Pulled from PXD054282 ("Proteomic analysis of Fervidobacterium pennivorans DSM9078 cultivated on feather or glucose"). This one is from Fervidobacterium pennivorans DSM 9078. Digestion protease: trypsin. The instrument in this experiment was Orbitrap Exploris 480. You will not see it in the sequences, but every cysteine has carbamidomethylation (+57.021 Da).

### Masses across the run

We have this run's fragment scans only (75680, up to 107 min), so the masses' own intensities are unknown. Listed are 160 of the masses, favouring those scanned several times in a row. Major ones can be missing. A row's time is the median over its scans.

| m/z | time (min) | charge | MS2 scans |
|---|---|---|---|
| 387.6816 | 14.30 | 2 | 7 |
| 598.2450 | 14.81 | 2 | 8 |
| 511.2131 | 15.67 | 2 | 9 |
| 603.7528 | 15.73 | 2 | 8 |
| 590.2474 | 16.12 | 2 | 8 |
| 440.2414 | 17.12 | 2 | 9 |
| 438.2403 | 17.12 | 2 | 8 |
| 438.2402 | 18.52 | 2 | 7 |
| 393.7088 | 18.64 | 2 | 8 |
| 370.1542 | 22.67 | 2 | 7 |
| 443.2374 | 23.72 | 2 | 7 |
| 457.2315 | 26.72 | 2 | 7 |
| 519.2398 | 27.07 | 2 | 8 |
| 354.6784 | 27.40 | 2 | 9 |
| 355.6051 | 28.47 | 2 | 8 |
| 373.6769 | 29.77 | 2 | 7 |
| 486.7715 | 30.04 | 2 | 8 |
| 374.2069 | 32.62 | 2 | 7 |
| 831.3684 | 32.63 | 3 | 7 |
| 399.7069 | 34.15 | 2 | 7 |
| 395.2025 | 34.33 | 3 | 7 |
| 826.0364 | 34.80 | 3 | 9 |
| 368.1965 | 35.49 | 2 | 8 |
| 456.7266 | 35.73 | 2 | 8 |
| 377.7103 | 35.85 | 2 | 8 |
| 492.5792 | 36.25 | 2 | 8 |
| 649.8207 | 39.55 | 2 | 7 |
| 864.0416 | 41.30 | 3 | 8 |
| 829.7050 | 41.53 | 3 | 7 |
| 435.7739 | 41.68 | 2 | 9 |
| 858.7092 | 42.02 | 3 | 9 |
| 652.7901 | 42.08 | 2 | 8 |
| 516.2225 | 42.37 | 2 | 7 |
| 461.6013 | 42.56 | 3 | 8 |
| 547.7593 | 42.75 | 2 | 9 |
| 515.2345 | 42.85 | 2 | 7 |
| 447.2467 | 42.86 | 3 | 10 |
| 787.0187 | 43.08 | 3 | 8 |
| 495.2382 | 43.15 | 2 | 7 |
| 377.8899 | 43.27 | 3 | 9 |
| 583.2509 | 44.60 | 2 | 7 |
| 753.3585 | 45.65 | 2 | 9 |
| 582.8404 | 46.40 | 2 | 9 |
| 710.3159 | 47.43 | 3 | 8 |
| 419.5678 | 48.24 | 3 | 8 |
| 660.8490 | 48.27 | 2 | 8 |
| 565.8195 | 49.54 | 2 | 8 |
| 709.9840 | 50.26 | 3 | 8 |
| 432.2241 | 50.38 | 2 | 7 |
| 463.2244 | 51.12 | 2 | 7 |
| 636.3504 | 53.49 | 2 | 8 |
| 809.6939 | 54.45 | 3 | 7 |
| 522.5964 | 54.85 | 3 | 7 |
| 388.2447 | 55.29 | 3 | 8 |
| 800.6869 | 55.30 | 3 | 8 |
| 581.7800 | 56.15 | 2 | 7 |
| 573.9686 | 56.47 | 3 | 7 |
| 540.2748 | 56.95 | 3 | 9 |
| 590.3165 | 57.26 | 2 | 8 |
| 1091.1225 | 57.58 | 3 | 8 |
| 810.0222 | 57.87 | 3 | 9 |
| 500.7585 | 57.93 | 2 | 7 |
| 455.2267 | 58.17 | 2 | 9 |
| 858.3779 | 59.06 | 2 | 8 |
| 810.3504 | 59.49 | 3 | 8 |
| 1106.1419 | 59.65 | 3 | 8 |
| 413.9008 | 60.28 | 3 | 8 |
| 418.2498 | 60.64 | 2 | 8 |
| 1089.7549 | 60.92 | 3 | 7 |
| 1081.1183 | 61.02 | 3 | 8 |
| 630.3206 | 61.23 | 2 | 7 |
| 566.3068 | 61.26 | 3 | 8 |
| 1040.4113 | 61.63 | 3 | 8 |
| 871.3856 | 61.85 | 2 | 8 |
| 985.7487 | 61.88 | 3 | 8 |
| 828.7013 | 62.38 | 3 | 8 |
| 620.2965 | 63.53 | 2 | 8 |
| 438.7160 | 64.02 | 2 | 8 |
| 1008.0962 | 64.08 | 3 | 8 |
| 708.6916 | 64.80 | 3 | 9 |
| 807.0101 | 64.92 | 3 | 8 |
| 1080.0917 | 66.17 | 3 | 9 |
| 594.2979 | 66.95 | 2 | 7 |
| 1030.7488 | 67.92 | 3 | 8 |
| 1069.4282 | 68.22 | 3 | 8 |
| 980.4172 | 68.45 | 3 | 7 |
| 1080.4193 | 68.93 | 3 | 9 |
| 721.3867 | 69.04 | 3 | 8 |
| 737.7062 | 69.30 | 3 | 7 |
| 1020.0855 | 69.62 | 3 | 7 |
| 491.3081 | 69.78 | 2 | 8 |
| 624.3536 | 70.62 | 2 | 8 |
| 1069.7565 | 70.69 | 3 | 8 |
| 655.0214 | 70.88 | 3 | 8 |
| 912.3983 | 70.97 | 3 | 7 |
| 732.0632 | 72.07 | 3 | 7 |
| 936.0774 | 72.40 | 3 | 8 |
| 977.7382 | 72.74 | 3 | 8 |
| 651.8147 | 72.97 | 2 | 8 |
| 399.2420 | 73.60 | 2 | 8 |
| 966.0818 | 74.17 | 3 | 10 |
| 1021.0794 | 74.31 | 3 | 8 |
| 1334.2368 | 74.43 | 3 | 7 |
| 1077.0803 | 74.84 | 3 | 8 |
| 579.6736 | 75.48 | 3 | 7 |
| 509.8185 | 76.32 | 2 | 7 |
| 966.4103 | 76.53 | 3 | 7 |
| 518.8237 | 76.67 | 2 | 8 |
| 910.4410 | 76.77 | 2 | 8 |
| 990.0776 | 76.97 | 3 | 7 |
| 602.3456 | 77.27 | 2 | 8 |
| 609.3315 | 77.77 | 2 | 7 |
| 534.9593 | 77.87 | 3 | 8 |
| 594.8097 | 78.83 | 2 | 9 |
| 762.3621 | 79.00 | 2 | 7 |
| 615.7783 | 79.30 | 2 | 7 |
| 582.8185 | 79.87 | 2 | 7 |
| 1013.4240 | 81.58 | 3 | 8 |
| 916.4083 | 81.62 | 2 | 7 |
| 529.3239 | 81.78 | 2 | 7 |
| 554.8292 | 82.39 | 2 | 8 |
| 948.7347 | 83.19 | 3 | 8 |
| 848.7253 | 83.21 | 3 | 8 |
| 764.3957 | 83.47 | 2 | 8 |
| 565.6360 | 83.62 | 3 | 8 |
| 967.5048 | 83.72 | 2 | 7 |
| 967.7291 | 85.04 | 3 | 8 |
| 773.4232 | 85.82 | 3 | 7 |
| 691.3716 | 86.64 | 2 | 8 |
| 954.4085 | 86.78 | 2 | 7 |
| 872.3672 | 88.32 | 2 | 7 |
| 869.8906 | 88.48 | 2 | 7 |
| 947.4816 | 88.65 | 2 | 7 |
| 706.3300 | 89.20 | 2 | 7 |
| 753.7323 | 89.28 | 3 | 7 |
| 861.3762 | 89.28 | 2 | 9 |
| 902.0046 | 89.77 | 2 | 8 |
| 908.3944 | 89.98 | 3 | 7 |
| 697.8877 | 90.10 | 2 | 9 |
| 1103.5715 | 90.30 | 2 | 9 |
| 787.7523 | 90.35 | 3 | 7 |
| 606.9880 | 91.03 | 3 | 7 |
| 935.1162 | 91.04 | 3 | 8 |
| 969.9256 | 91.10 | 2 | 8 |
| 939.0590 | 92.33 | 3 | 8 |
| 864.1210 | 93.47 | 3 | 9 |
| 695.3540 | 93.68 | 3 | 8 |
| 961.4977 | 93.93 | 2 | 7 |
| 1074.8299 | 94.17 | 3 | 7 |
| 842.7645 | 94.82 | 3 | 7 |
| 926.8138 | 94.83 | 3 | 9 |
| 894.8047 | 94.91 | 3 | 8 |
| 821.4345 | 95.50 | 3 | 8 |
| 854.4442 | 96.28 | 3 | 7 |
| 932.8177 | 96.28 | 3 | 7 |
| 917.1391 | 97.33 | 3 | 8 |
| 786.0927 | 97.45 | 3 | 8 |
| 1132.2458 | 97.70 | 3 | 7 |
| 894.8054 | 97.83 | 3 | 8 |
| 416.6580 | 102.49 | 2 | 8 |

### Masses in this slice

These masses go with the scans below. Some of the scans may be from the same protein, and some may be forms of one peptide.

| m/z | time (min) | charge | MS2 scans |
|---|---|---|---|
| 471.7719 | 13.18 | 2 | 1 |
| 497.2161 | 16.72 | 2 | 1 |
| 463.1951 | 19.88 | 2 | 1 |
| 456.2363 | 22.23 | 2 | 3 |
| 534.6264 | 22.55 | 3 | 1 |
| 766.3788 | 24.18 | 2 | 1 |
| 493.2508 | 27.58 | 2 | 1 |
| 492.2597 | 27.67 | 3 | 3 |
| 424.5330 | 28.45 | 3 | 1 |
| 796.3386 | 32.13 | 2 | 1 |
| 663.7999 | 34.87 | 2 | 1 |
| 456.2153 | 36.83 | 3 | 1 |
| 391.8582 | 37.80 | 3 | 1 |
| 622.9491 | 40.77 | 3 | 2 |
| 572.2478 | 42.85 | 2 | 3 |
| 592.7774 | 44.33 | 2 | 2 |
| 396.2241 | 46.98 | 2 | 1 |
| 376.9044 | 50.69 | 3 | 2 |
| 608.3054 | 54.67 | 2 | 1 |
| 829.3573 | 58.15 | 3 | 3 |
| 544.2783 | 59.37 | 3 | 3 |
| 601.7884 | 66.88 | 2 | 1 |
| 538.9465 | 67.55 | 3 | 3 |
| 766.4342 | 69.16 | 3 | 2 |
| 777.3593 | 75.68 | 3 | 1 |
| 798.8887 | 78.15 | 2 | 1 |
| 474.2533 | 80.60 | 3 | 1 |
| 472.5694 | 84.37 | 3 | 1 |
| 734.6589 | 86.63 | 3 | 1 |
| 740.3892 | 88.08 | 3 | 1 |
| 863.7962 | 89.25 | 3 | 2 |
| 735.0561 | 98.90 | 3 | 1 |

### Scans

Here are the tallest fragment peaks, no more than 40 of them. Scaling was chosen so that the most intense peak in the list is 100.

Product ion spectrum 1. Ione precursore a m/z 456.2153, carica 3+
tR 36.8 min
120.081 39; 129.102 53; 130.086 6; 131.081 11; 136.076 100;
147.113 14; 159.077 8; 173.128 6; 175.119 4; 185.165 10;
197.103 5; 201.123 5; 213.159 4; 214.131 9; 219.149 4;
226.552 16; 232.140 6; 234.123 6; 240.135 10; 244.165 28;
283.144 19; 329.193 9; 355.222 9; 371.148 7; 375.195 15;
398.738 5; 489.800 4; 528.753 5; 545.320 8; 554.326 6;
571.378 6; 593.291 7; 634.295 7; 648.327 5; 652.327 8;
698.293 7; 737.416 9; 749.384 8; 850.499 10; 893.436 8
Assignments:
m/z 147.113: y1
m/z 244.165: y2
m/z 593.291: y5
m/z 893.436: y8
m/z 528.753: y9^2
m/z 129.102: y1-H2O
m/z 130.086: y1-NH3
m/z 283.144: a2
m/z 120.081: imm. F
m/z 136.076: imm. Y
Possible identities:
1) YFYDGKGEYPK (confidence 0.99)

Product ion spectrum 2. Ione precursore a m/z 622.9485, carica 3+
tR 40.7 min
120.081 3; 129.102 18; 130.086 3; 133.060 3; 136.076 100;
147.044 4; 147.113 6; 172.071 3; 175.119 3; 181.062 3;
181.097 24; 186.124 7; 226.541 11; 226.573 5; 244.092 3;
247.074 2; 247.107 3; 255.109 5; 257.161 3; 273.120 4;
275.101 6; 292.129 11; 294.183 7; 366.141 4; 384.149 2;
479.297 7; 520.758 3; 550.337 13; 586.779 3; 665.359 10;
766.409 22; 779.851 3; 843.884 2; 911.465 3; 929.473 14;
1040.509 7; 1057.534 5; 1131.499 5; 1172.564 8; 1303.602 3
Assignments:
m/z 147.113: y1
m/z 294.183: y2
m/z 479.297: y4
m/z 550.337: y5
m/z 665.359: y6
m/z 766.409: y7
m/z 929.473: y8
m/z 1057.534: y9
m/z 1172.564: y10
m/z 586.779: y10^2
m/z 1303.602: y11
m/z 292.129: b2
m/z 129.102: y1-H2O
m/z 130.086: y1-NH3
m/z 911.465: y8-H2O
m/z 1040.509: y9-NH3
m/z 520.758: y9-NH3^2
m/z 779.851: y14-NH3^2
m/z 843.884: y15-NH3^2
m/z 275.101: b2-NH3
m/z 172.071: internal NG
m/z 186.124: internal GK
m/z 244.092: internal DQ
m/z 247.074: internal MD
m/z 255.109: internal NGT-H2O
m/z 257.161: internal AGK
m/z 273.120: internal NGT
m/z 120.081: imm. F
m/z 136.076: imm. Y
Possible identities:
1) YQNGTMDQYTDAGKFK (confidence 0.99)

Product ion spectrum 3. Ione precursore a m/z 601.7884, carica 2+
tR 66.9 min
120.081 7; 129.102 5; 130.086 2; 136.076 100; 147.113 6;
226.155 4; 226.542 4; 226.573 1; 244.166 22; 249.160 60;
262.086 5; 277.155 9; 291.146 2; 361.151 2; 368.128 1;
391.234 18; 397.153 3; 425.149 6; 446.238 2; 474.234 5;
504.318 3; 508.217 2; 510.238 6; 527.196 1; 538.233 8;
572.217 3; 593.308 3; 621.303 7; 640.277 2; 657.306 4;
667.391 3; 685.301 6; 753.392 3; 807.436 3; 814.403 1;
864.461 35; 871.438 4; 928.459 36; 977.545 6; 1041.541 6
Assignments:
m/z 147.113: y1
m/z 753.392: y7
m/z 129.102: y1-H2O
m/z 130.086: y1-NH3
m/z 120.081: imm. F
m/z 136.076: imm. Y
Possible identities:
1) GGGFMYAMAVAK (confidence 0.40)

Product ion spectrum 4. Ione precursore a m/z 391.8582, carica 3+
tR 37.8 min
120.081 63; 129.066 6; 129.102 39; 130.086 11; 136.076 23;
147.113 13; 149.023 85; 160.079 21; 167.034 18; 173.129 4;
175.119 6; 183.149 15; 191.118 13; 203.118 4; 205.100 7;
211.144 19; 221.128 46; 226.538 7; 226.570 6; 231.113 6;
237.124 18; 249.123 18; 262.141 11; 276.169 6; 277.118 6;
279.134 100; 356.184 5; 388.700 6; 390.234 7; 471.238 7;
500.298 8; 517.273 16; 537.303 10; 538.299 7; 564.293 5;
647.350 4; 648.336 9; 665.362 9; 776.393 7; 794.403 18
Assignments:
m/z 147.113: y1
m/z 262.141: y2
m/z 390.234: y3
m/z 537.303: y4
m/z 665.362: y5
m/z 794.403: y6
m/z 471.238: y7^2
m/z 129.102: y1-H2O
m/z 130.086: y1-NH3
m/z 647.350: y5-H2O
m/z 648.336: y5-NH3
m/z 776.393: y6-H2O
m/z 388.700: y6-H2O^2
m/z 205.100: a2
m/z 120.081: imm. F
Possible identities:
1) MTFEQFKDK (confidence 0.99)

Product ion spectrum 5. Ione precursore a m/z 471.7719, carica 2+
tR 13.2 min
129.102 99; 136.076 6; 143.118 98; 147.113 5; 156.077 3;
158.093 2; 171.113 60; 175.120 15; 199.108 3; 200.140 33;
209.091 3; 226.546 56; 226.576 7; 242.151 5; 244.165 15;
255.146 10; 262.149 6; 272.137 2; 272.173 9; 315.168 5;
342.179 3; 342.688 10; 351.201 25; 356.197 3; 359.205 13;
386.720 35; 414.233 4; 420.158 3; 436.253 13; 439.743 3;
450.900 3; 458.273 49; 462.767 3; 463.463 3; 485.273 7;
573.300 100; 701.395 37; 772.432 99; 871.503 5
Assignments:
m/z 175.120: y1
m/z 272.173: y2
m/z 359.205: y3
m/z 458.273: y4
m/z 573.300: y5
m/z 701.395: y6
m/z 351.201: y6^2
m/z 772.432: y7
m/z 386.720: y7^2
m/z 871.503: y8
m/z 436.253: y8^2
m/z 171.113: b2
m/z 242.151: b3
m/z 485.273: b5
m/z 158.093: y1-NH3
m/z 255.146: y2-NH3
m/z 342.179: y3-NH3
m/z 342.688: y6-NH3^2
m/z 143.118: a2
m/z 462.767: precursor-H2O^2
m/z 200.140: internal AK
m/z 315.168: internal AKD
m/z 414.233: internal VAKD
Possible identities:
1) AVAKDVSPR (confidence 0.99)

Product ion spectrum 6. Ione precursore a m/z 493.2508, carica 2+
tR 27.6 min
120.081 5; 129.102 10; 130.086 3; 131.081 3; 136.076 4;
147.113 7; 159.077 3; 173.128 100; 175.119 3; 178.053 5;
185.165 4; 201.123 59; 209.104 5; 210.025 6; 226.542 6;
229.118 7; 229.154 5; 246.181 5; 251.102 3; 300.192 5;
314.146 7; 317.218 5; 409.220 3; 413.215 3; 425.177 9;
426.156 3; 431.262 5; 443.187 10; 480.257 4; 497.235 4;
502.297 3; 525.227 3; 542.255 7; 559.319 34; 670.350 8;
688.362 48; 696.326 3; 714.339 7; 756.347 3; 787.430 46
Assignments:
m/z 443.187: y4
m/z 714.339: y7
m/z 159.077: b2
m/z 425.177: y4-H2O
m/z 696.326: y7-H2O
m/z 131.081: a2
Possible identities:
1) GTIGTIHATD (confidence 0.30)
2) GTLGTIHATD (confidence 0.30)
Mass alone cannot separate the I and L versions.

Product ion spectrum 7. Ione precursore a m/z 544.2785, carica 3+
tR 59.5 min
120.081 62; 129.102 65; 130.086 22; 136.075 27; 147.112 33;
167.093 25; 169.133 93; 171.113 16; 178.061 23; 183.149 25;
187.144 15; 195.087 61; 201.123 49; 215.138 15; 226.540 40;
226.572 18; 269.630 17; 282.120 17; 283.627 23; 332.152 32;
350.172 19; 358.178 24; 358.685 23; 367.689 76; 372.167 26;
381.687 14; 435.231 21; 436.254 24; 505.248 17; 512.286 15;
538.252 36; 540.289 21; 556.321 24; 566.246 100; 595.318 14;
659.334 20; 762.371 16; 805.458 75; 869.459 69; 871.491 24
Assignments:
m/z 147.112: y1
m/z 512.286: y4
m/z 869.459: y7
m/z 435.231: y7^2
m/z 195.087: b2
m/z 282.120: b3
m/z 566.246: b5
m/z 283.627: b5^2
m/z 332.152: b6^2
m/z 762.371: b7
m/z 381.687: b7^2
m/z 129.102: y1-H2O
m/z 130.086: y1-NH3
m/z 201.123: y2-NH3
m/z 805.458: y7-CH4SO
m/z 167.093: a2
m/z 538.252: a5
m/z 358.178: internal PIM[+15.9949]
m/z 372.167: internal HSF
m/z 505.248: internal PIM[+15.9949]F
m/z 120.081: imm. F
Possible identities:
1) GHSFHPVPIM[+15.9949]FFAK (confidence 0.99)

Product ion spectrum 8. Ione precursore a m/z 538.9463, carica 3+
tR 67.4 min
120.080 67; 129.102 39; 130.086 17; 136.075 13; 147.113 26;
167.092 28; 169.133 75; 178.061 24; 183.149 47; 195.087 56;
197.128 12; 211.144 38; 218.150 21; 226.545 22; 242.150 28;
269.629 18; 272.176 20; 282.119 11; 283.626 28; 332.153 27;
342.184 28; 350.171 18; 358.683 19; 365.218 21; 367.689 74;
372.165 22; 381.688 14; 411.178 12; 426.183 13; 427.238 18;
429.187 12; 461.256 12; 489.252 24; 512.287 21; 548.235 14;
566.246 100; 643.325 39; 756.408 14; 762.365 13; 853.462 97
Relative to scan 7, this peptide measures about 16.00 Da lighter. Shared peaks include that scan's b3, b5, b5^2, b6^2, b7, b7^2, y1 and y4. Shifted by that mass, divided by the ion's charge: scan 7's y7 to 853.462, y7^2 to 427.238.
Assignments:
m/z 147.113: y1
m/z 218.150: y2
m/z 365.218: y3
m/z 512.287: y4
m/z 643.325: y5
m/z 756.408: y6
m/z 853.462: y7
m/z 427.238: y7^2
m/z 195.087: b2
m/z 282.119: b3
m/z 429.187: b4
m/z 566.246: b5
m/z 283.626: b5^2
m/z 332.153: b6^2
m/z 762.365: b7
m/z 381.688: b7^2
m/z 129.102: y1-H2O
m/z 130.086: y1-NH3
m/z 411.178: b4-H2O
m/z 548.235: b5-H2O
m/z 167.092: a2
m/z 169.133: internal PV-CO
m/z 183.149: internal PI-CO
m/z 197.128: internal PV
m/z 211.144: internal PI
m/z 342.184: internal PIM
m/z 372.165: internal HSF
m/z 426.183: internal MFF
m/z 489.252: internal PIMF
m/z 120.080: imm. F
Possible identities:
1) GHSFHPVPIMFFAK (confidence 0.99)

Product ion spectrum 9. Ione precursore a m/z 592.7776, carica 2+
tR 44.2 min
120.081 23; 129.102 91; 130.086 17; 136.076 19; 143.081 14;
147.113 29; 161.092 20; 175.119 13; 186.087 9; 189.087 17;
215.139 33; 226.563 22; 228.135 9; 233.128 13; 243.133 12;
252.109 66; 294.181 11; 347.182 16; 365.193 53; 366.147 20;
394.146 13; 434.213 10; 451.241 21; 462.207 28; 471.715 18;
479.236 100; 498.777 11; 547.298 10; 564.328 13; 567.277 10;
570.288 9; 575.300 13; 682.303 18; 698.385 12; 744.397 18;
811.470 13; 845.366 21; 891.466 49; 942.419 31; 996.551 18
Assignments:
m/z 147.113: y1
m/z 567.277: y5
m/z 682.303: y6
m/z 845.366: y7
m/z 942.419: y8
m/z 471.715: y8^2
m/z 243.133: b2
m/z 129.102: y1-H2O
m/z 130.086: y1-NH3
m/z 215.139: a2
m/z 120.081: imm. F
m/z 136.076: imm. Y
Possible identities:
1) IEPYDGSFEK (confidence 0.98)

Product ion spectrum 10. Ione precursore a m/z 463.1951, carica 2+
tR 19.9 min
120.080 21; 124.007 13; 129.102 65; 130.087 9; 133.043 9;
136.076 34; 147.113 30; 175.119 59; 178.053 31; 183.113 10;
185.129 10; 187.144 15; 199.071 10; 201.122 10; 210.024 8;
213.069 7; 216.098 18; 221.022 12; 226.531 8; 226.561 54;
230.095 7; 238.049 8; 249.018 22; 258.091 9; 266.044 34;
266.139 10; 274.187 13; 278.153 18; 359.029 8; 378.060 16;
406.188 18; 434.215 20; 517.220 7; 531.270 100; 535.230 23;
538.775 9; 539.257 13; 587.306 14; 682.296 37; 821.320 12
Assignments:
m/z 175.119: y1
m/z 406.188: y3
m/z 535.230: y4
m/z 682.296: y5
m/z 517.220: y4-H2O
m/z 216.098: a2
m/z 120.080: imm. F
m/z 133.043: imm. C(cam)
Possible identities:
1) NEFECAR (confidence 0.98)

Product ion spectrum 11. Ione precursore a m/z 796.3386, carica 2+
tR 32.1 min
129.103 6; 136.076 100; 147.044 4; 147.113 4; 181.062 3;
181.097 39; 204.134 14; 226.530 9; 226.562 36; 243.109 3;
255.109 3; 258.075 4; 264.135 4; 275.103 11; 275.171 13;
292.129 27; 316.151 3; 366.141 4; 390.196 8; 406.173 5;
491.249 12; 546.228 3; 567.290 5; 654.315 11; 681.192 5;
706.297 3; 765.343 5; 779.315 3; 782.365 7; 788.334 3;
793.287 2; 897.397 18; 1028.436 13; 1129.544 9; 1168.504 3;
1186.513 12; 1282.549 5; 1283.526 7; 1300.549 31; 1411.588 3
Against scan 2, this peptide measures about 275.16 Da lighter. Recurring here: that scan's b2 and y1. Moved by the same mass: scan 2's y4 to 204.134 (y2 here), y5 to 275.171 (y3 here), y6 to 390.196 (y4 here), y7 to 491.249 (y5 here), y8 to 654.315 (y6 here).
Assignments:
m/z 147.113: y1
m/z 204.134: y2
m/z 275.171: y3
m/z 390.196: y4
m/z 491.249: y5
m/z 654.315: y6
m/z 782.365: y7
m/z 897.397: y8
m/z 1028.436: y9
m/z 1186.513: y11
m/z 1300.549: y12
m/z 292.129: b2
m/z 406.173: b3
m/z 129.103: y1-H2O
m/z 765.343: y7-NH3
m/z 1168.504: y11-H2O
m/z 1282.549: y12-H2O
m/z 1283.526: y12-NH3
m/z 1411.588: y13-NH3
m/z 706.297: y13-NH3^2
m/z 275.103: b2-NH3
m/z 546.228: b5-H2O
m/z 793.287: b7-NH3
m/z 264.135: a2
m/z 243.109: internal QN
m/z 136.076: imm. Y
Possible identities:
1) YQNGTMDQYTDAGK (confidence 0.99)

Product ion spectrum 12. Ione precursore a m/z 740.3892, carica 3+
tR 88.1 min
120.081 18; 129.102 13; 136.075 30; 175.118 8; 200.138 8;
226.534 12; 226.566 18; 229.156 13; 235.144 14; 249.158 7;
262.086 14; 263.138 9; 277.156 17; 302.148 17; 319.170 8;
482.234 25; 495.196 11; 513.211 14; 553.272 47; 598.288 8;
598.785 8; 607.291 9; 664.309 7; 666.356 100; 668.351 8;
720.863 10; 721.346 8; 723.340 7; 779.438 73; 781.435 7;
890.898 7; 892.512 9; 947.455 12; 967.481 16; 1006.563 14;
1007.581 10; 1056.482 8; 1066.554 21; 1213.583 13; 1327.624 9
Assignments:
m/z 175.118: y1
m/z 319.170: y3
m/z 482.234: y4
m/z 553.272: y5
m/z 666.356: y6
m/z 779.438: y7
m/z 892.512: y8
m/z 1006.563: y9
m/z 967.481: b10
m/z 1066.554: b11
m/z 1213.583: b12
m/z 607.291: b12^2
m/z 1327.624: b13
m/z 664.309: b13^2
m/z 720.863: b14^2
m/z 302.148: y3-NH3
m/z 598.288: b12-H2O^2
m/z 262.086: internal M[+15.9949]N
m/z 136.075: imm. Y
m/z 598.785: b12-H2O^2+i
Possible identities:
1) GTIGTIHATDVM[+15.9949]NLILAYSGR (confidence 0.50)
2) GTLGTIHATDVM[+15.9949]NLILAYSGR (confidence 0.50)
Mass alone cannot separate the I and L versions.

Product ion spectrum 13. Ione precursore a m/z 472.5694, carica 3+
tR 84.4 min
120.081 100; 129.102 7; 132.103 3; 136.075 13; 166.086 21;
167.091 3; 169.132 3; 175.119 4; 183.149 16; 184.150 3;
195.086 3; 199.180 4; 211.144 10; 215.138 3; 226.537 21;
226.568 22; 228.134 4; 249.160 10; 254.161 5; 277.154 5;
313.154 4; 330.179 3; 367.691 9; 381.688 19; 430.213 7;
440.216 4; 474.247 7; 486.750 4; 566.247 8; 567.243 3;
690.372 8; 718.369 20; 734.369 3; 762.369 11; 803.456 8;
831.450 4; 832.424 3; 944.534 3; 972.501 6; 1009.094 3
Relative to scan 8, this peptide measures about 199.13 Da lighter. The peaks in common include that scan's b2, b5, b7 and b7^2. Shifted by that mass: scan 8's y3 to 166.086 (y1 here), y4 to 313.154 (y2 here).
Assignments:
m/z 166.086: y1
m/z 313.154: y2
m/z 195.086: b2
m/z 566.247: b5
m/z 762.369: b7
m/z 381.688: b7^2
m/z 430.213: b8^2
m/z 972.501: b9
m/z 486.750: b9^2
m/z 167.091: a2
m/z 734.369: a7
m/z 183.149: internal PI-CO
m/z 211.144: internal PI
m/z 120.081: imm. F
m/z 184.150: internal PI-CO+i
Possible identities:
1) GHSFHPVPIMFF (confidence 0.99)

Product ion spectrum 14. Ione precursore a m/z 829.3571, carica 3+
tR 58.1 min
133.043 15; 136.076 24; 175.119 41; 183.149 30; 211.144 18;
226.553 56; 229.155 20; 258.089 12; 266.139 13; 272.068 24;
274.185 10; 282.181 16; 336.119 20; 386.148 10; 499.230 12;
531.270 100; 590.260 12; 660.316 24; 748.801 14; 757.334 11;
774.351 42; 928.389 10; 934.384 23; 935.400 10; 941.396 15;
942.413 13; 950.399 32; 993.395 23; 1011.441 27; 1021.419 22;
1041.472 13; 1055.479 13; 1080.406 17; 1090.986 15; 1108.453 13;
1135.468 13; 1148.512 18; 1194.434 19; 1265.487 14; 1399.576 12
Assignments: -
Possible identities: none found

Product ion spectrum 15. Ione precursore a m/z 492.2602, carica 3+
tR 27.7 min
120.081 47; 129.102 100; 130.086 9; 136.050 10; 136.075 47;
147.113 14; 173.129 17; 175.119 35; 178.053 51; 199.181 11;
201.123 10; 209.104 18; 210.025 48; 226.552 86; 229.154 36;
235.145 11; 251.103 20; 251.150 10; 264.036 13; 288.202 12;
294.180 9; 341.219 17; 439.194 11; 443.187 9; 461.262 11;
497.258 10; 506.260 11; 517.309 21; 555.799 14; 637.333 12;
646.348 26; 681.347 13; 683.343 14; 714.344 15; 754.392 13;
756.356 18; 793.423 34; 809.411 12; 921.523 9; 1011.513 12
Assignments:
m/z 175.119: y1
m/z 288.202: y2
m/z 683.343: y5
m/z 754.392: y6
m/z 1011.513: y8
m/z 506.260: y8^2
m/z 555.799: y9^2
m/z 637.333: y10^2
m/z 201.123: b2
m/z 497.258: y8-H2O^2
m/z 173.129: a2
m/z 136.075: imm. Y
Possible identities:
1) LSYVEKAHEEIR selected as M+1 (confidence 0.99)

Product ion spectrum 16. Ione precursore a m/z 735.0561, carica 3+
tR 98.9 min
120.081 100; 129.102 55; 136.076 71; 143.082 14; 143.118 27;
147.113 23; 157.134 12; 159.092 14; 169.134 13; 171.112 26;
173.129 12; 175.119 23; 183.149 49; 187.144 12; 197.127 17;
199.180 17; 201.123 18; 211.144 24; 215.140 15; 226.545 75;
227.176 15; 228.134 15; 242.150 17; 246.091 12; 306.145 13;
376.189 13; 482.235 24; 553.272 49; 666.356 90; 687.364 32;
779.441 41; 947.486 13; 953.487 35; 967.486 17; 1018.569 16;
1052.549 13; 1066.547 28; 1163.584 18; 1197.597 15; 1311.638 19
Assignments:
m/z 175.119: y1
m/z 482.235: y4
m/z 553.272: y5
m/z 666.356: y6
m/z 779.441: y7
m/z 967.486: b10
m/z 1066.547: b11
m/z 1197.597: b12
m/z 1311.638: b13
m/z 136.076: imm. Y
Possible identities:
1) GTIGTIHATDVMNLILAYSGR (confidence 0.45)
2) GTLGTIHATDVMNLILAYSGR (confidence 0.45)
Mass alone cannot separate the I and L versions.

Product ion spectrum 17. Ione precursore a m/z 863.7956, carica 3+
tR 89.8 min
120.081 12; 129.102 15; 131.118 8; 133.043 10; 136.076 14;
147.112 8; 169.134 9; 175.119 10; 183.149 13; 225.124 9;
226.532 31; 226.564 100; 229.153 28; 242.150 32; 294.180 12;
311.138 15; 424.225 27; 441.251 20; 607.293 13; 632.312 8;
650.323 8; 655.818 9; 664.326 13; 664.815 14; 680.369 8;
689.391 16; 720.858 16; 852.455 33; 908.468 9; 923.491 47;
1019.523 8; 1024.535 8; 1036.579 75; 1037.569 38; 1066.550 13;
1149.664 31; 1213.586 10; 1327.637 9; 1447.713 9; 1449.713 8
Assignments:
m/z 147.112: y1
m/z 689.391: y6
m/z 923.491: y8
m/z 1036.579: y9
m/z 1149.664: y10
m/z 680.369: b7
m/z 852.455: b9
m/z 1066.550: b11
m/z 1213.586: b12
m/z 607.293: b12^2
m/z 1327.637: b13
m/z 664.326: b13^2
m/z 720.858: b14^2
m/z 129.102: y1-H2O
m/z 136.076: imm. Y
Possible identities:
1) GTIGTIHATDVM[+15.9949]NLILAYSGRLEK (confidence 0.45)
2) GTLGTIHATDVM[+15.9949]NLILAYSGRLEK (confidence 0.45)
Mass alone cannot separate the I and L versions.

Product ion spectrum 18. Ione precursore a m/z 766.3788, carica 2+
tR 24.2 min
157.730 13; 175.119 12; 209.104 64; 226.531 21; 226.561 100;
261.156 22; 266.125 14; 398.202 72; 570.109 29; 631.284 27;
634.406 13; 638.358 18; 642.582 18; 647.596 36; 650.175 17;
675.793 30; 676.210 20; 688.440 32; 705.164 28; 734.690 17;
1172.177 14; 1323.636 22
Assignments:
m/z 261.156: y2
m/z 1323.636: y12
m/z 209.104: b2
m/z 266.125: b3
Possible identities:
1) AHGVEAQLSYSQNK (confidence 0.60)

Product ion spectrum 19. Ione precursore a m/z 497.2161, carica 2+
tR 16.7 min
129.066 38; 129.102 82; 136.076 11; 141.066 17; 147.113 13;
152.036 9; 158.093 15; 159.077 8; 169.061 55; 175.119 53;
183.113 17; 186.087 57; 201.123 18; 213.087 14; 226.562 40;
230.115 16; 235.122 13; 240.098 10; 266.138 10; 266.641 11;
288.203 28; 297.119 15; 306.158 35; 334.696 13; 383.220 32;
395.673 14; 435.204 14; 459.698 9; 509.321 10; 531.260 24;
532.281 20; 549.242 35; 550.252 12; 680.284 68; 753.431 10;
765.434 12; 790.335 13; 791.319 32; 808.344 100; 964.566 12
Assignments:
m/z 175.119: y1
m/z 306.158: y2
m/z 435.204: y3
m/z 549.242: y4
m/z 680.284: y5
m/z 808.344: y6
m/z 186.087: b2
m/z 790.335: y6-H2O
m/z 791.319: y6-NH3
m/z 395.673: y6-H2O^2
m/z 459.698: y7-H2O^2
m/z 169.061: b2-NH3
m/z 297.119: b3-NH3
m/z 158.093: a2
Possible identities:
1) GQQMNEMR (confidence 0.99)

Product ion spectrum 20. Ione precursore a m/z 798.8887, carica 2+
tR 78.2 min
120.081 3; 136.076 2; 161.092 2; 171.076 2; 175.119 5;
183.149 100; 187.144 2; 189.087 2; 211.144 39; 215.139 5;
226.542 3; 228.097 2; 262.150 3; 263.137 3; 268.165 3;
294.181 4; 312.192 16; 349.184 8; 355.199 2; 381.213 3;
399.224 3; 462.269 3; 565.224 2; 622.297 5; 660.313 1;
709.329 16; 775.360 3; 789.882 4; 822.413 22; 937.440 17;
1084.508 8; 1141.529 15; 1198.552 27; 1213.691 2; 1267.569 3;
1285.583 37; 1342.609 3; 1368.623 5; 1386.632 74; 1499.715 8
Assignments: -
Possible identities: unknown

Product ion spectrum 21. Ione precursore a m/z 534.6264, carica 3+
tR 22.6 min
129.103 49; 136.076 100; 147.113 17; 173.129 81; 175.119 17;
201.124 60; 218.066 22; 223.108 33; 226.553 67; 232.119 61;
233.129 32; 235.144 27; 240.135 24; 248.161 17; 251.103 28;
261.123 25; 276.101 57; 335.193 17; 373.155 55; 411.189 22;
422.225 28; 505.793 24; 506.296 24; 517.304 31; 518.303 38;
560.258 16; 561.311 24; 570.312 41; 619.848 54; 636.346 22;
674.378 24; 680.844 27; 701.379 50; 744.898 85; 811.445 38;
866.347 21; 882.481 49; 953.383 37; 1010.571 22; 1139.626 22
Assignments:
m/z 147.113: y1
m/z 674.378: y5
m/z 811.445: y6
m/z 882.481: y7
m/z 1010.571: y8
m/z 505.793: y8^2
m/z 1139.626: y9
m/z 570.312: y9^2
m/z 619.848: y10^2
m/z 701.379: y11^2
m/z 744.898: y12^2
m/z 201.124: b2
m/z 129.103: y1-H2O
m/z 561.311: y9-H2O^2
m/z 173.129: a2
m/z 223.108: internal SY-CO
m/z 251.103: internal SY
m/z 136.076: imm. Y
m/z 506.296: y8^2+i
Possible identities:
1) LSYVEKAHEEIRK (confidence 0.99)

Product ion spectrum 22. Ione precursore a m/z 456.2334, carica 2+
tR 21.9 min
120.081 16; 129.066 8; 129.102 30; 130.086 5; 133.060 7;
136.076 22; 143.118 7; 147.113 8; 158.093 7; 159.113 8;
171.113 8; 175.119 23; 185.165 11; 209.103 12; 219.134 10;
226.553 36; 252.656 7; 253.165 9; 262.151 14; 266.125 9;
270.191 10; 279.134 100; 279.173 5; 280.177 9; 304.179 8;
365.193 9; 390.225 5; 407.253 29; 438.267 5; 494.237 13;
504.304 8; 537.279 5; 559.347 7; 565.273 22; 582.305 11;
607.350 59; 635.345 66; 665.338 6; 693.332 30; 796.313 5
Assignments:
m/z 219.134: y2
m/z 209.103: b2
m/z 266.125: b3
m/z 365.193: b4
m/z 494.237: b5
m/z 565.273: b6
m/z 693.332: b7
m/z 537.279: a6
m/z 665.338: a7
Possible identities:
1) AHGVEAQLS (confidence 0.99)

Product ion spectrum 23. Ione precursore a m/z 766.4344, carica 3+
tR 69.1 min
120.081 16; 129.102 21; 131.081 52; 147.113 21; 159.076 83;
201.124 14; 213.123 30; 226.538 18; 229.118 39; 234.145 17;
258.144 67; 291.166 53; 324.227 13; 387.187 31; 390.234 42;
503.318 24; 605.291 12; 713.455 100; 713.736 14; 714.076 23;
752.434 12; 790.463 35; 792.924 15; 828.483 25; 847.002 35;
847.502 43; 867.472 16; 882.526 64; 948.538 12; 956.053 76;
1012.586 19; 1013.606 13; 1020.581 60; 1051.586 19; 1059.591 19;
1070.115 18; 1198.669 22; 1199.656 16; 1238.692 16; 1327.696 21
Assignments:
m/z 147.113: y1
m/z 234.145: y2
m/z 291.166: y3
m/z 390.234: y4
m/z 503.318: y5
m/z 713.455: y7
m/z 828.483: y8
m/z 1238.692: y12
m/z 790.463: y15^2
m/z 847.002: y16^2
m/z 882.526: y17^2
m/z 956.053: y18^2
m/z 1020.581: y19^2
m/z 1070.115: y20^2
m/z 159.076: b2
m/z 258.144: b3
m/z 387.187: b4
m/z 605.291: b6
m/z 1059.591: b10
m/z 792.924: b15^2
m/z 129.102: y1-H2O
m/z 131.081: a2
m/z 201.124: internal VE-CO
m/z 229.118: internal VE
m/z 324.227: internal PIL
m/z 120.081: imm. F
m/z 847.502: y16^2+i
Possible identities:
1) SAVEFAIGRKPEAIDPILVGSK (confidence 0.99)

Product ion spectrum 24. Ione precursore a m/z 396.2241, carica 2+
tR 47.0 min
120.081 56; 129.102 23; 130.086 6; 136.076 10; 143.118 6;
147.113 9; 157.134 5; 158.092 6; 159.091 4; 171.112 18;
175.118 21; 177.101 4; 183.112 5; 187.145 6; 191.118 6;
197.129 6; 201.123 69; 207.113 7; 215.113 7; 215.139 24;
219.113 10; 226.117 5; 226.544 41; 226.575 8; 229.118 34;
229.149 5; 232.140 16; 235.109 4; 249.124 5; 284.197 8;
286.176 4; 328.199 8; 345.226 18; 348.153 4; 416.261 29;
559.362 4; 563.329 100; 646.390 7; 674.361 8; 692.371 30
Assignments:
m/z 175.118: y1
m/z 232.140: y2
m/z 345.226: y3
m/z 416.261: y4
m/z 563.329: y5
m/z 692.371: y6
m/z 229.118: b2
m/z 158.092: y1-NH3
m/z 215.113: y2-NH3
m/z 328.199: y3-NH3
m/z 674.361: y6-H2O
m/z 201.123: a2
m/z 143.118: internal IG-CO
m/z 171.112: internal IG
m/z 191.118: internal FA-CO
m/z 219.113: internal FA
m/z 348.153: internal EFA
m/z 120.081: imm. F
Possible identities:
1) VEFAIGR (confidence 0.99)

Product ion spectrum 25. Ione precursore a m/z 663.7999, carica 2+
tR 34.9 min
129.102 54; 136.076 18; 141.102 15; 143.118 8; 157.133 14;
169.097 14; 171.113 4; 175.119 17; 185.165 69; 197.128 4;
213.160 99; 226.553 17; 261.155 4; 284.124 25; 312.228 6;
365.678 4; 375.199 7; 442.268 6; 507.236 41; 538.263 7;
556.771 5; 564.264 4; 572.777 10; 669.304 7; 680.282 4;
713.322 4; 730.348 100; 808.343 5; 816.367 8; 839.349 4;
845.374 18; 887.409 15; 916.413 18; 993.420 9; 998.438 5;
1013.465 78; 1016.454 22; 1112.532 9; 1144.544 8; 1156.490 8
Compared with scan 19, this peptide measures about 333.17 Da heavier. The peaks in common include scan 19's y1, y5 and y6.
Assignments:
m/z 175.119: y1
m/z 680.282: y5
m/z 808.343: y6
m/z 993.420: y8
m/z 1156.490: y9
m/z 171.113: b2
m/z 143.118: a2
m/z 136.076: imm. Y
Possible identities:
1) AVYGQQMNEMR (confidence 0.85)

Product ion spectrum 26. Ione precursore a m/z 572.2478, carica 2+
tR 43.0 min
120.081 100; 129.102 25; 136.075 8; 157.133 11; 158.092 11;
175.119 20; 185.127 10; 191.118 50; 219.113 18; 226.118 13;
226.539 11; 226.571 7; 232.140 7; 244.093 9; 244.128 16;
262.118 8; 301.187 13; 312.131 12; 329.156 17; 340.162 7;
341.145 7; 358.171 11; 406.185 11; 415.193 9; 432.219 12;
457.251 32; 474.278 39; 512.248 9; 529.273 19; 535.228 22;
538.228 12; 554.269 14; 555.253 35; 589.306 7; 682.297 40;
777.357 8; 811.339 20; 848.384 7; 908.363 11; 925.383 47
Compared with scan 10, this peptide measures about 218.11 Da heavier. Shared peaks include that scan's y1, y3, y4 and y5.
Assignments:
m/z 175.119: y1
m/z 406.185: y3
m/z 535.228: y4
m/z 682.297: y5
m/z 811.339: y6
m/z 925.383: y7
m/z 219.113: b2
m/z 158.092: y1-NH3
m/z 908.363: y7-NH3
m/z 191.118: a2
m/z 244.093: internal NE
m/z 262.118: internal FN
m/z 538.228: internal FNEF
m/z 120.081: imm. F
Possible identities:
1) AFNEFECAR (confidence 0.99)

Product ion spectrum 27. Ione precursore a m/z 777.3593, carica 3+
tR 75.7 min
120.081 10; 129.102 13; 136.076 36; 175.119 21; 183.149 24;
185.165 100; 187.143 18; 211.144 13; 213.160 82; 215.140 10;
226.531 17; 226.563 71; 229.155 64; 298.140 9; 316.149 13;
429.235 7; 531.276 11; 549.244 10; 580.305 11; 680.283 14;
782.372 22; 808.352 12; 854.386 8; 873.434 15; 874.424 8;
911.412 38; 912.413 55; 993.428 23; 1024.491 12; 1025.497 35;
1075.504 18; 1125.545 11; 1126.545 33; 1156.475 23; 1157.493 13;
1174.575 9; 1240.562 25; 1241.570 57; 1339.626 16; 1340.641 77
Against scan 25, the neutral mass is about 1003.47 Da heavier. Shared peaks include scan 25's y1, y5, y6, y8 and y9. Moved by the same mass: scan 25's b2 to 1174.575 (b11 here).
Assignments:
m/z 175.119: y1
m/z 549.244: y4
m/z 680.283: y5
m/z 808.352: y6
m/z 993.428: y8
m/z 1156.475: y9
m/z 531.276: b5
m/z 873.434: b8
m/z 1075.504: b10
m/z 1174.575: b11
m/z 136.076: imm. Y
Possible identities:
1) KSSDIINDMAVYGQQMNEMR (confidence 0.90)
Probably co-isolated: VIVDTIESDLYER (2+), giving b2 213.160, y4 580.305, y6 782.372, y7 911.412, y8 1024.491, y9 1125.545, y10 1240.562

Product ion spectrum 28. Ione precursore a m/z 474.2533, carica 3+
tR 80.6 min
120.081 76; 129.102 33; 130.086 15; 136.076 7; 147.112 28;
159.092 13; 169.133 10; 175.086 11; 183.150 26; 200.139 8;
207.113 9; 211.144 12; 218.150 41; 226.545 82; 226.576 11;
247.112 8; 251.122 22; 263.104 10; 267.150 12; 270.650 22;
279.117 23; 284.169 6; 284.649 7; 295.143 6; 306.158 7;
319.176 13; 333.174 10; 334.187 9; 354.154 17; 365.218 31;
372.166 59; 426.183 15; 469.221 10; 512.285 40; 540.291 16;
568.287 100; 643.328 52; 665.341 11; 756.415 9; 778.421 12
Relative to scan 8, this peptide measures about 194.08 Da lighter. Shared peaks include scan 8's y1, y2, y3, y4, y5 and y6. Shifted by that mass, divided by the ion's charge: scan 8's b5 to 372.166 (b3 here), b7 to 568.287 (b5 here), b7^2 to 284.649 (b5^2 here).
Assignments:
m/z 147.112: y1
m/z 218.150: y2
m/z 365.218: y3
m/z 512.285: y4
m/z 643.328: y5
m/z 756.415: y6
m/z 372.166: b3
m/z 469.221: b4
m/z 568.287: b5
m/z 284.649: b5^2
m/z 665.341: b6
m/z 333.174: b6^2
m/z 778.421: b7
m/z 129.102: y1-H2O
m/z 130.086: y1-NH3
m/z 200.139: y2-H2O
m/z 354.154: b3-H2O
m/z 207.113: a2
m/z 540.291: a5
m/z 183.150: internal PI-CO
m/z 211.144: internal PI
m/z 251.122: internal MF-CO
m/z 267.150: internal FF-CO
m/z 279.117: internal MF
m/z 295.143: internal FF
m/z 334.187: internal HPV
m/z 426.183: internal MFF
m/z 120.081: imm. F
Possible identities:
1) SFHPVPIMFFAK (confidence 0.99)

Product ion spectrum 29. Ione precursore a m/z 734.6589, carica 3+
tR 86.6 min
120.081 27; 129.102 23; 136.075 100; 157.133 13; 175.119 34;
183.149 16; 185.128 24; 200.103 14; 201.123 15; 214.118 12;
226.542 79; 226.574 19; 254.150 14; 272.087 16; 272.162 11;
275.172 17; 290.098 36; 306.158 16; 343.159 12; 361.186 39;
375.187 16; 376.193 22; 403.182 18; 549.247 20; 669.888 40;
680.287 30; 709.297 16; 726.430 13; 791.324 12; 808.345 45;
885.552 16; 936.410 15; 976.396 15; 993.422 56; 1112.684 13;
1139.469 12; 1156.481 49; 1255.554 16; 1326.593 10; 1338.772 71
Relative to scan 27, the neutral mass is about 128.10 Da lighter. Shared peaks include scan 27's y1, y4, y5, y6, y8 and y9. Shifted by that mass: that scan's b5 to 403.182 (b4 here).
Assignments:
m/z 175.119: y1
m/z 306.158: y2
m/z 549.247: y4
m/z 680.287: y5
m/z 808.345: y6
m/z 936.410: y7
m/z 993.422: y8
m/z 1156.481: y9
m/z 1255.554: y10
m/z 1326.593: y11
m/z 290.098: b3
m/z 403.182: b4
m/z 791.324: y6-NH3
m/z 976.396: y8-NH3
m/z 1139.469: y9-NH3
m/z 272.087: b3-H2O
m/z 375.187: a4
m/z 343.159: internal IND
m/z 136.075: imm. Y
Possible identities:
1) SSDIINDMAVYGQQMNEMR (confidence 0.99)

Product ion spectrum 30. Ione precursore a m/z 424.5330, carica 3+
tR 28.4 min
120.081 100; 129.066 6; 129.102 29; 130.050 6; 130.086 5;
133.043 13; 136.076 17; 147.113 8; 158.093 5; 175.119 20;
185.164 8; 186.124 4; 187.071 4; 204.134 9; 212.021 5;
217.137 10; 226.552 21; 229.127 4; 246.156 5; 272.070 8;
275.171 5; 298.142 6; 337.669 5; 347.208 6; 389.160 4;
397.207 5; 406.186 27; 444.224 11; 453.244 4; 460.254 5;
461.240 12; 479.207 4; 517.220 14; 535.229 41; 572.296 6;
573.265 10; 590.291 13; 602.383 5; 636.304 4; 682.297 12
Relative to scan 26, this peptide measures about 128.10 Da heavier. The peaks in common include scan 26's y1, y3, y4 and y5. Shifted by that mass: scan 26's b2 to 347.208 (b3 here).
Assignments:
m/z 175.119: y1
m/z 246.156: y2
m/z 406.186: y3
m/z 535.229: y4
m/z 682.297: y5
m/z 347.208: b3
m/z 590.291: b5
m/z 158.093: y1-NH3
m/z 229.127: y2-NH3
m/z 389.160: y3-NH3
m/z 517.220: y4-H2O
m/z 444.224: b4-NH3
m/z 573.265: b5-NH3
m/z 120.081: imm. F
m/z 133.043: imm. C(cam)
Possible identities:
1) KAFNEFECAR (confidence 0.99)

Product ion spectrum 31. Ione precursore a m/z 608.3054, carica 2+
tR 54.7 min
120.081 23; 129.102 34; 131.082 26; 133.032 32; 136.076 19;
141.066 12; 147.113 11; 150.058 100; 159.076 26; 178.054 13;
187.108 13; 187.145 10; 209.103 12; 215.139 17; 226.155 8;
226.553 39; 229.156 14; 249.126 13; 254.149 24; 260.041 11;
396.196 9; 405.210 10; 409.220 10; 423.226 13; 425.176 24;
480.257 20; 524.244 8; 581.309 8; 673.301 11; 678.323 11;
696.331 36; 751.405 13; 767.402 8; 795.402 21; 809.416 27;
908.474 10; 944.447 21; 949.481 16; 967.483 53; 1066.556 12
Assignments:
m/z 150.058: y1
m/z 249.126: y2
m/z 673.301: y6
m/z 944.447: y9
m/z 159.076: b2
m/z 751.405: b8
m/z 967.483: b10
m/z 1066.556: b11
m/z 141.066: b2-H2O
m/z 254.149: b3-H2O
m/z 949.481: b10-H2O
m/z 131.082: a2
m/z 187.145: internal TI-CO
m/z 209.103: internal HA
m/z 215.139: internal TI
m/z 409.220: internal GTIH
m/z 425.176: internal HATD
Possible identities:
1) GTIGTIHATDVM (confidence 0.50)
2) GTLGTIHATDVM (confidence 0.50)
Mass alone cannot separate the I and L versions.

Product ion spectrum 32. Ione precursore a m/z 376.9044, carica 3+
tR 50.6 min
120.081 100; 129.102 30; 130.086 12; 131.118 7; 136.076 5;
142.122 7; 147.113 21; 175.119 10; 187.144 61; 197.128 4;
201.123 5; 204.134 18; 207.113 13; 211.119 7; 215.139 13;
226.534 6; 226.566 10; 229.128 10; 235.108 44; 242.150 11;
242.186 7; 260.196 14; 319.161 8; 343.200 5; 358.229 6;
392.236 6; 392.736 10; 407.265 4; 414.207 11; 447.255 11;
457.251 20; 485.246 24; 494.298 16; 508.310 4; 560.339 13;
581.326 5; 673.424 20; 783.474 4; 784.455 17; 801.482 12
Assignments:
m/z 147.113: y1
m/z 204.134: y2
m/z 319.161: y3
m/z 447.255: y4
m/z 560.339: y5
m/z 673.424: y6
m/z 801.482: y7
m/z 508.310: y9^2
m/z 215.139: b2
m/z 129.102: y1-H2O
m/z 130.086: y1-NH3
m/z 783.474: y7-H2O
m/z 784.455: y7-NH3
m/z 392.236: y7-H2O^2
m/z 392.736: y7-NH3^2
m/z 197.128: b2-H2O
m/z 187.144: a2
m/z 343.200: internal TLQ
Possible identities:
1) ITLQLLKDGK (confidence 0.99)
Probably co-isolated: AREGAFSFLK (3+), giving y2 260.196, y3 407.265, b4 414.207, b5 485.246, y4 494.298

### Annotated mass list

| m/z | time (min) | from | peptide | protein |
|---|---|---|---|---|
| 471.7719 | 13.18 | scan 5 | AVAKDVSPR | Zn-dependent protease-like protein (H9UEL4) |
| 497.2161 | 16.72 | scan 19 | GQQMNEMR | Zn-dependent protease-like protein (H9UEL4) |
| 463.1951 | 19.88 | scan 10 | NEFECAR | apgM |
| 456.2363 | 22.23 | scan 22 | AHGVEAQLS | Zn-dependent protease-like protein (H9UEL4) |
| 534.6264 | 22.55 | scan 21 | LSYVEKAHEEIRK | Zn-dependent protease-like protein (H9UEL4) |
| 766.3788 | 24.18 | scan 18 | AHGVEAQLSYSQNK (uncertain) | Zn-dependent protease-like protein (H9UEL4), if the peptide is right |
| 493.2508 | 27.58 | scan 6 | GTIGTIHATD (only a guess) | apgM, if the peptide is right |
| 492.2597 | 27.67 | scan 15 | LSYVEKAHEEIR selected as M+1 | Zn-dependent protease-like protein (H9UEL4) |
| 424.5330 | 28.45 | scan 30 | KAFNEFECAR | apgM |
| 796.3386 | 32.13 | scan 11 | YQNGTMDQYTDAGK | Zn-dependent protease-like protein (H9UEL4) |
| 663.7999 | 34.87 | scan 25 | AVYGQQMNEMR | Zn-dependent protease-like protein (H9UEL4) |
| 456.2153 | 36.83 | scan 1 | YFYDGKGEYPK | Zn-dependent protease-like protein (H9UEL4) |
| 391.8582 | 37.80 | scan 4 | MTFEQFKDK | Zn-dependent protease-like protein (H9UEL4) |
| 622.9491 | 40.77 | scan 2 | YQNGTMDQYTDAGKFK | Zn-dependent protease-like protein (H9UEL4) |
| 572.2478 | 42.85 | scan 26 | AFNEFECAR | apgM |
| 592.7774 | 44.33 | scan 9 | IEPYDGSFEK | Zn-dependent protease-like protein (H9UEL4) |
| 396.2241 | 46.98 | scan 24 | VEFAIGR | Zn-dependent protease-like protein (H9UEL4) |
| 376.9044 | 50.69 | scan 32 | ITLQLLKDGK | Zn-dependent protease-like protein (H9UEL4) |
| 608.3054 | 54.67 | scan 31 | GTIGTIHATDVM (I or L uncertain) | apgM |
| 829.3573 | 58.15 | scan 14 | not assigned | - |
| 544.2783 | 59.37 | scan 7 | GHSFHPVPIM[+15.9949]FFAK | apgM |
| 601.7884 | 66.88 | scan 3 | GGGFMYAMAVAK (only a guess) | Zn-dependent protease-like protein (H9UEL4), if the peptide is right |
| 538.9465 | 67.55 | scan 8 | GHSFHPVPIMFFAK | apgM |
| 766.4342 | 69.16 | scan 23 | SAVEFAIGRKPEAIDPILVGSK | Zn-dependent protease-like protein (H9UEL4) |
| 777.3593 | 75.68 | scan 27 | KSSDIINDMAVYGQQMNEMR | Zn-dependent protease-like protein (H9UEL4) |
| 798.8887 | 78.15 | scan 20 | not assigned | - |
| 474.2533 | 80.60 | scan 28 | SFHPVPIMFFAK | apgM |
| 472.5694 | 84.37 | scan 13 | GHSFHPVPIMFF | apgM |
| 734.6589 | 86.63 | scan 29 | SSDIINDMAVYGQQMNEMR | Zn-dependent protease-like protein (H9UEL4) |
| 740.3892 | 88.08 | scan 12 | GTIGTIHATDVM[+15.9949]NLILAYSGR (I or L uncertain) | apgM |
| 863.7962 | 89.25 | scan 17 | GTIGTIHATDVM[+15.9949]NLILAYSGRLEK (I or L uncertain) | apgM |
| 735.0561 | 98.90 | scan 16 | GTIGTIHATDVMNLILAYSGR (I or L uncertain) | apgM |

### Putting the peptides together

- Scans 1, 2, 4, 5, 9, 11, 15, 19, 21, 22, 23, 24, 25, 27, 29 and 32: 16 peptides of Zn-dependent protease-like protein (Ferpe_1908, H9UEL4). These scans cover residues 1-9, 16-24, 35-60, 93-113, 120-151 and 173-203 of its 435 residues. Scans 3 and 18 may belong here too.
- Scans 7, 8, 10, 12, 13, 16, 17, 26, 28, 30 and 31: 9 peptides of Probable 2,3-bisphosphoglycerate-independent phosphoglycerate mutase (apgM, H9UC07). These scans cover residues 346-359 and 367-400 of its 403 residues. Scan 6 may belong here too.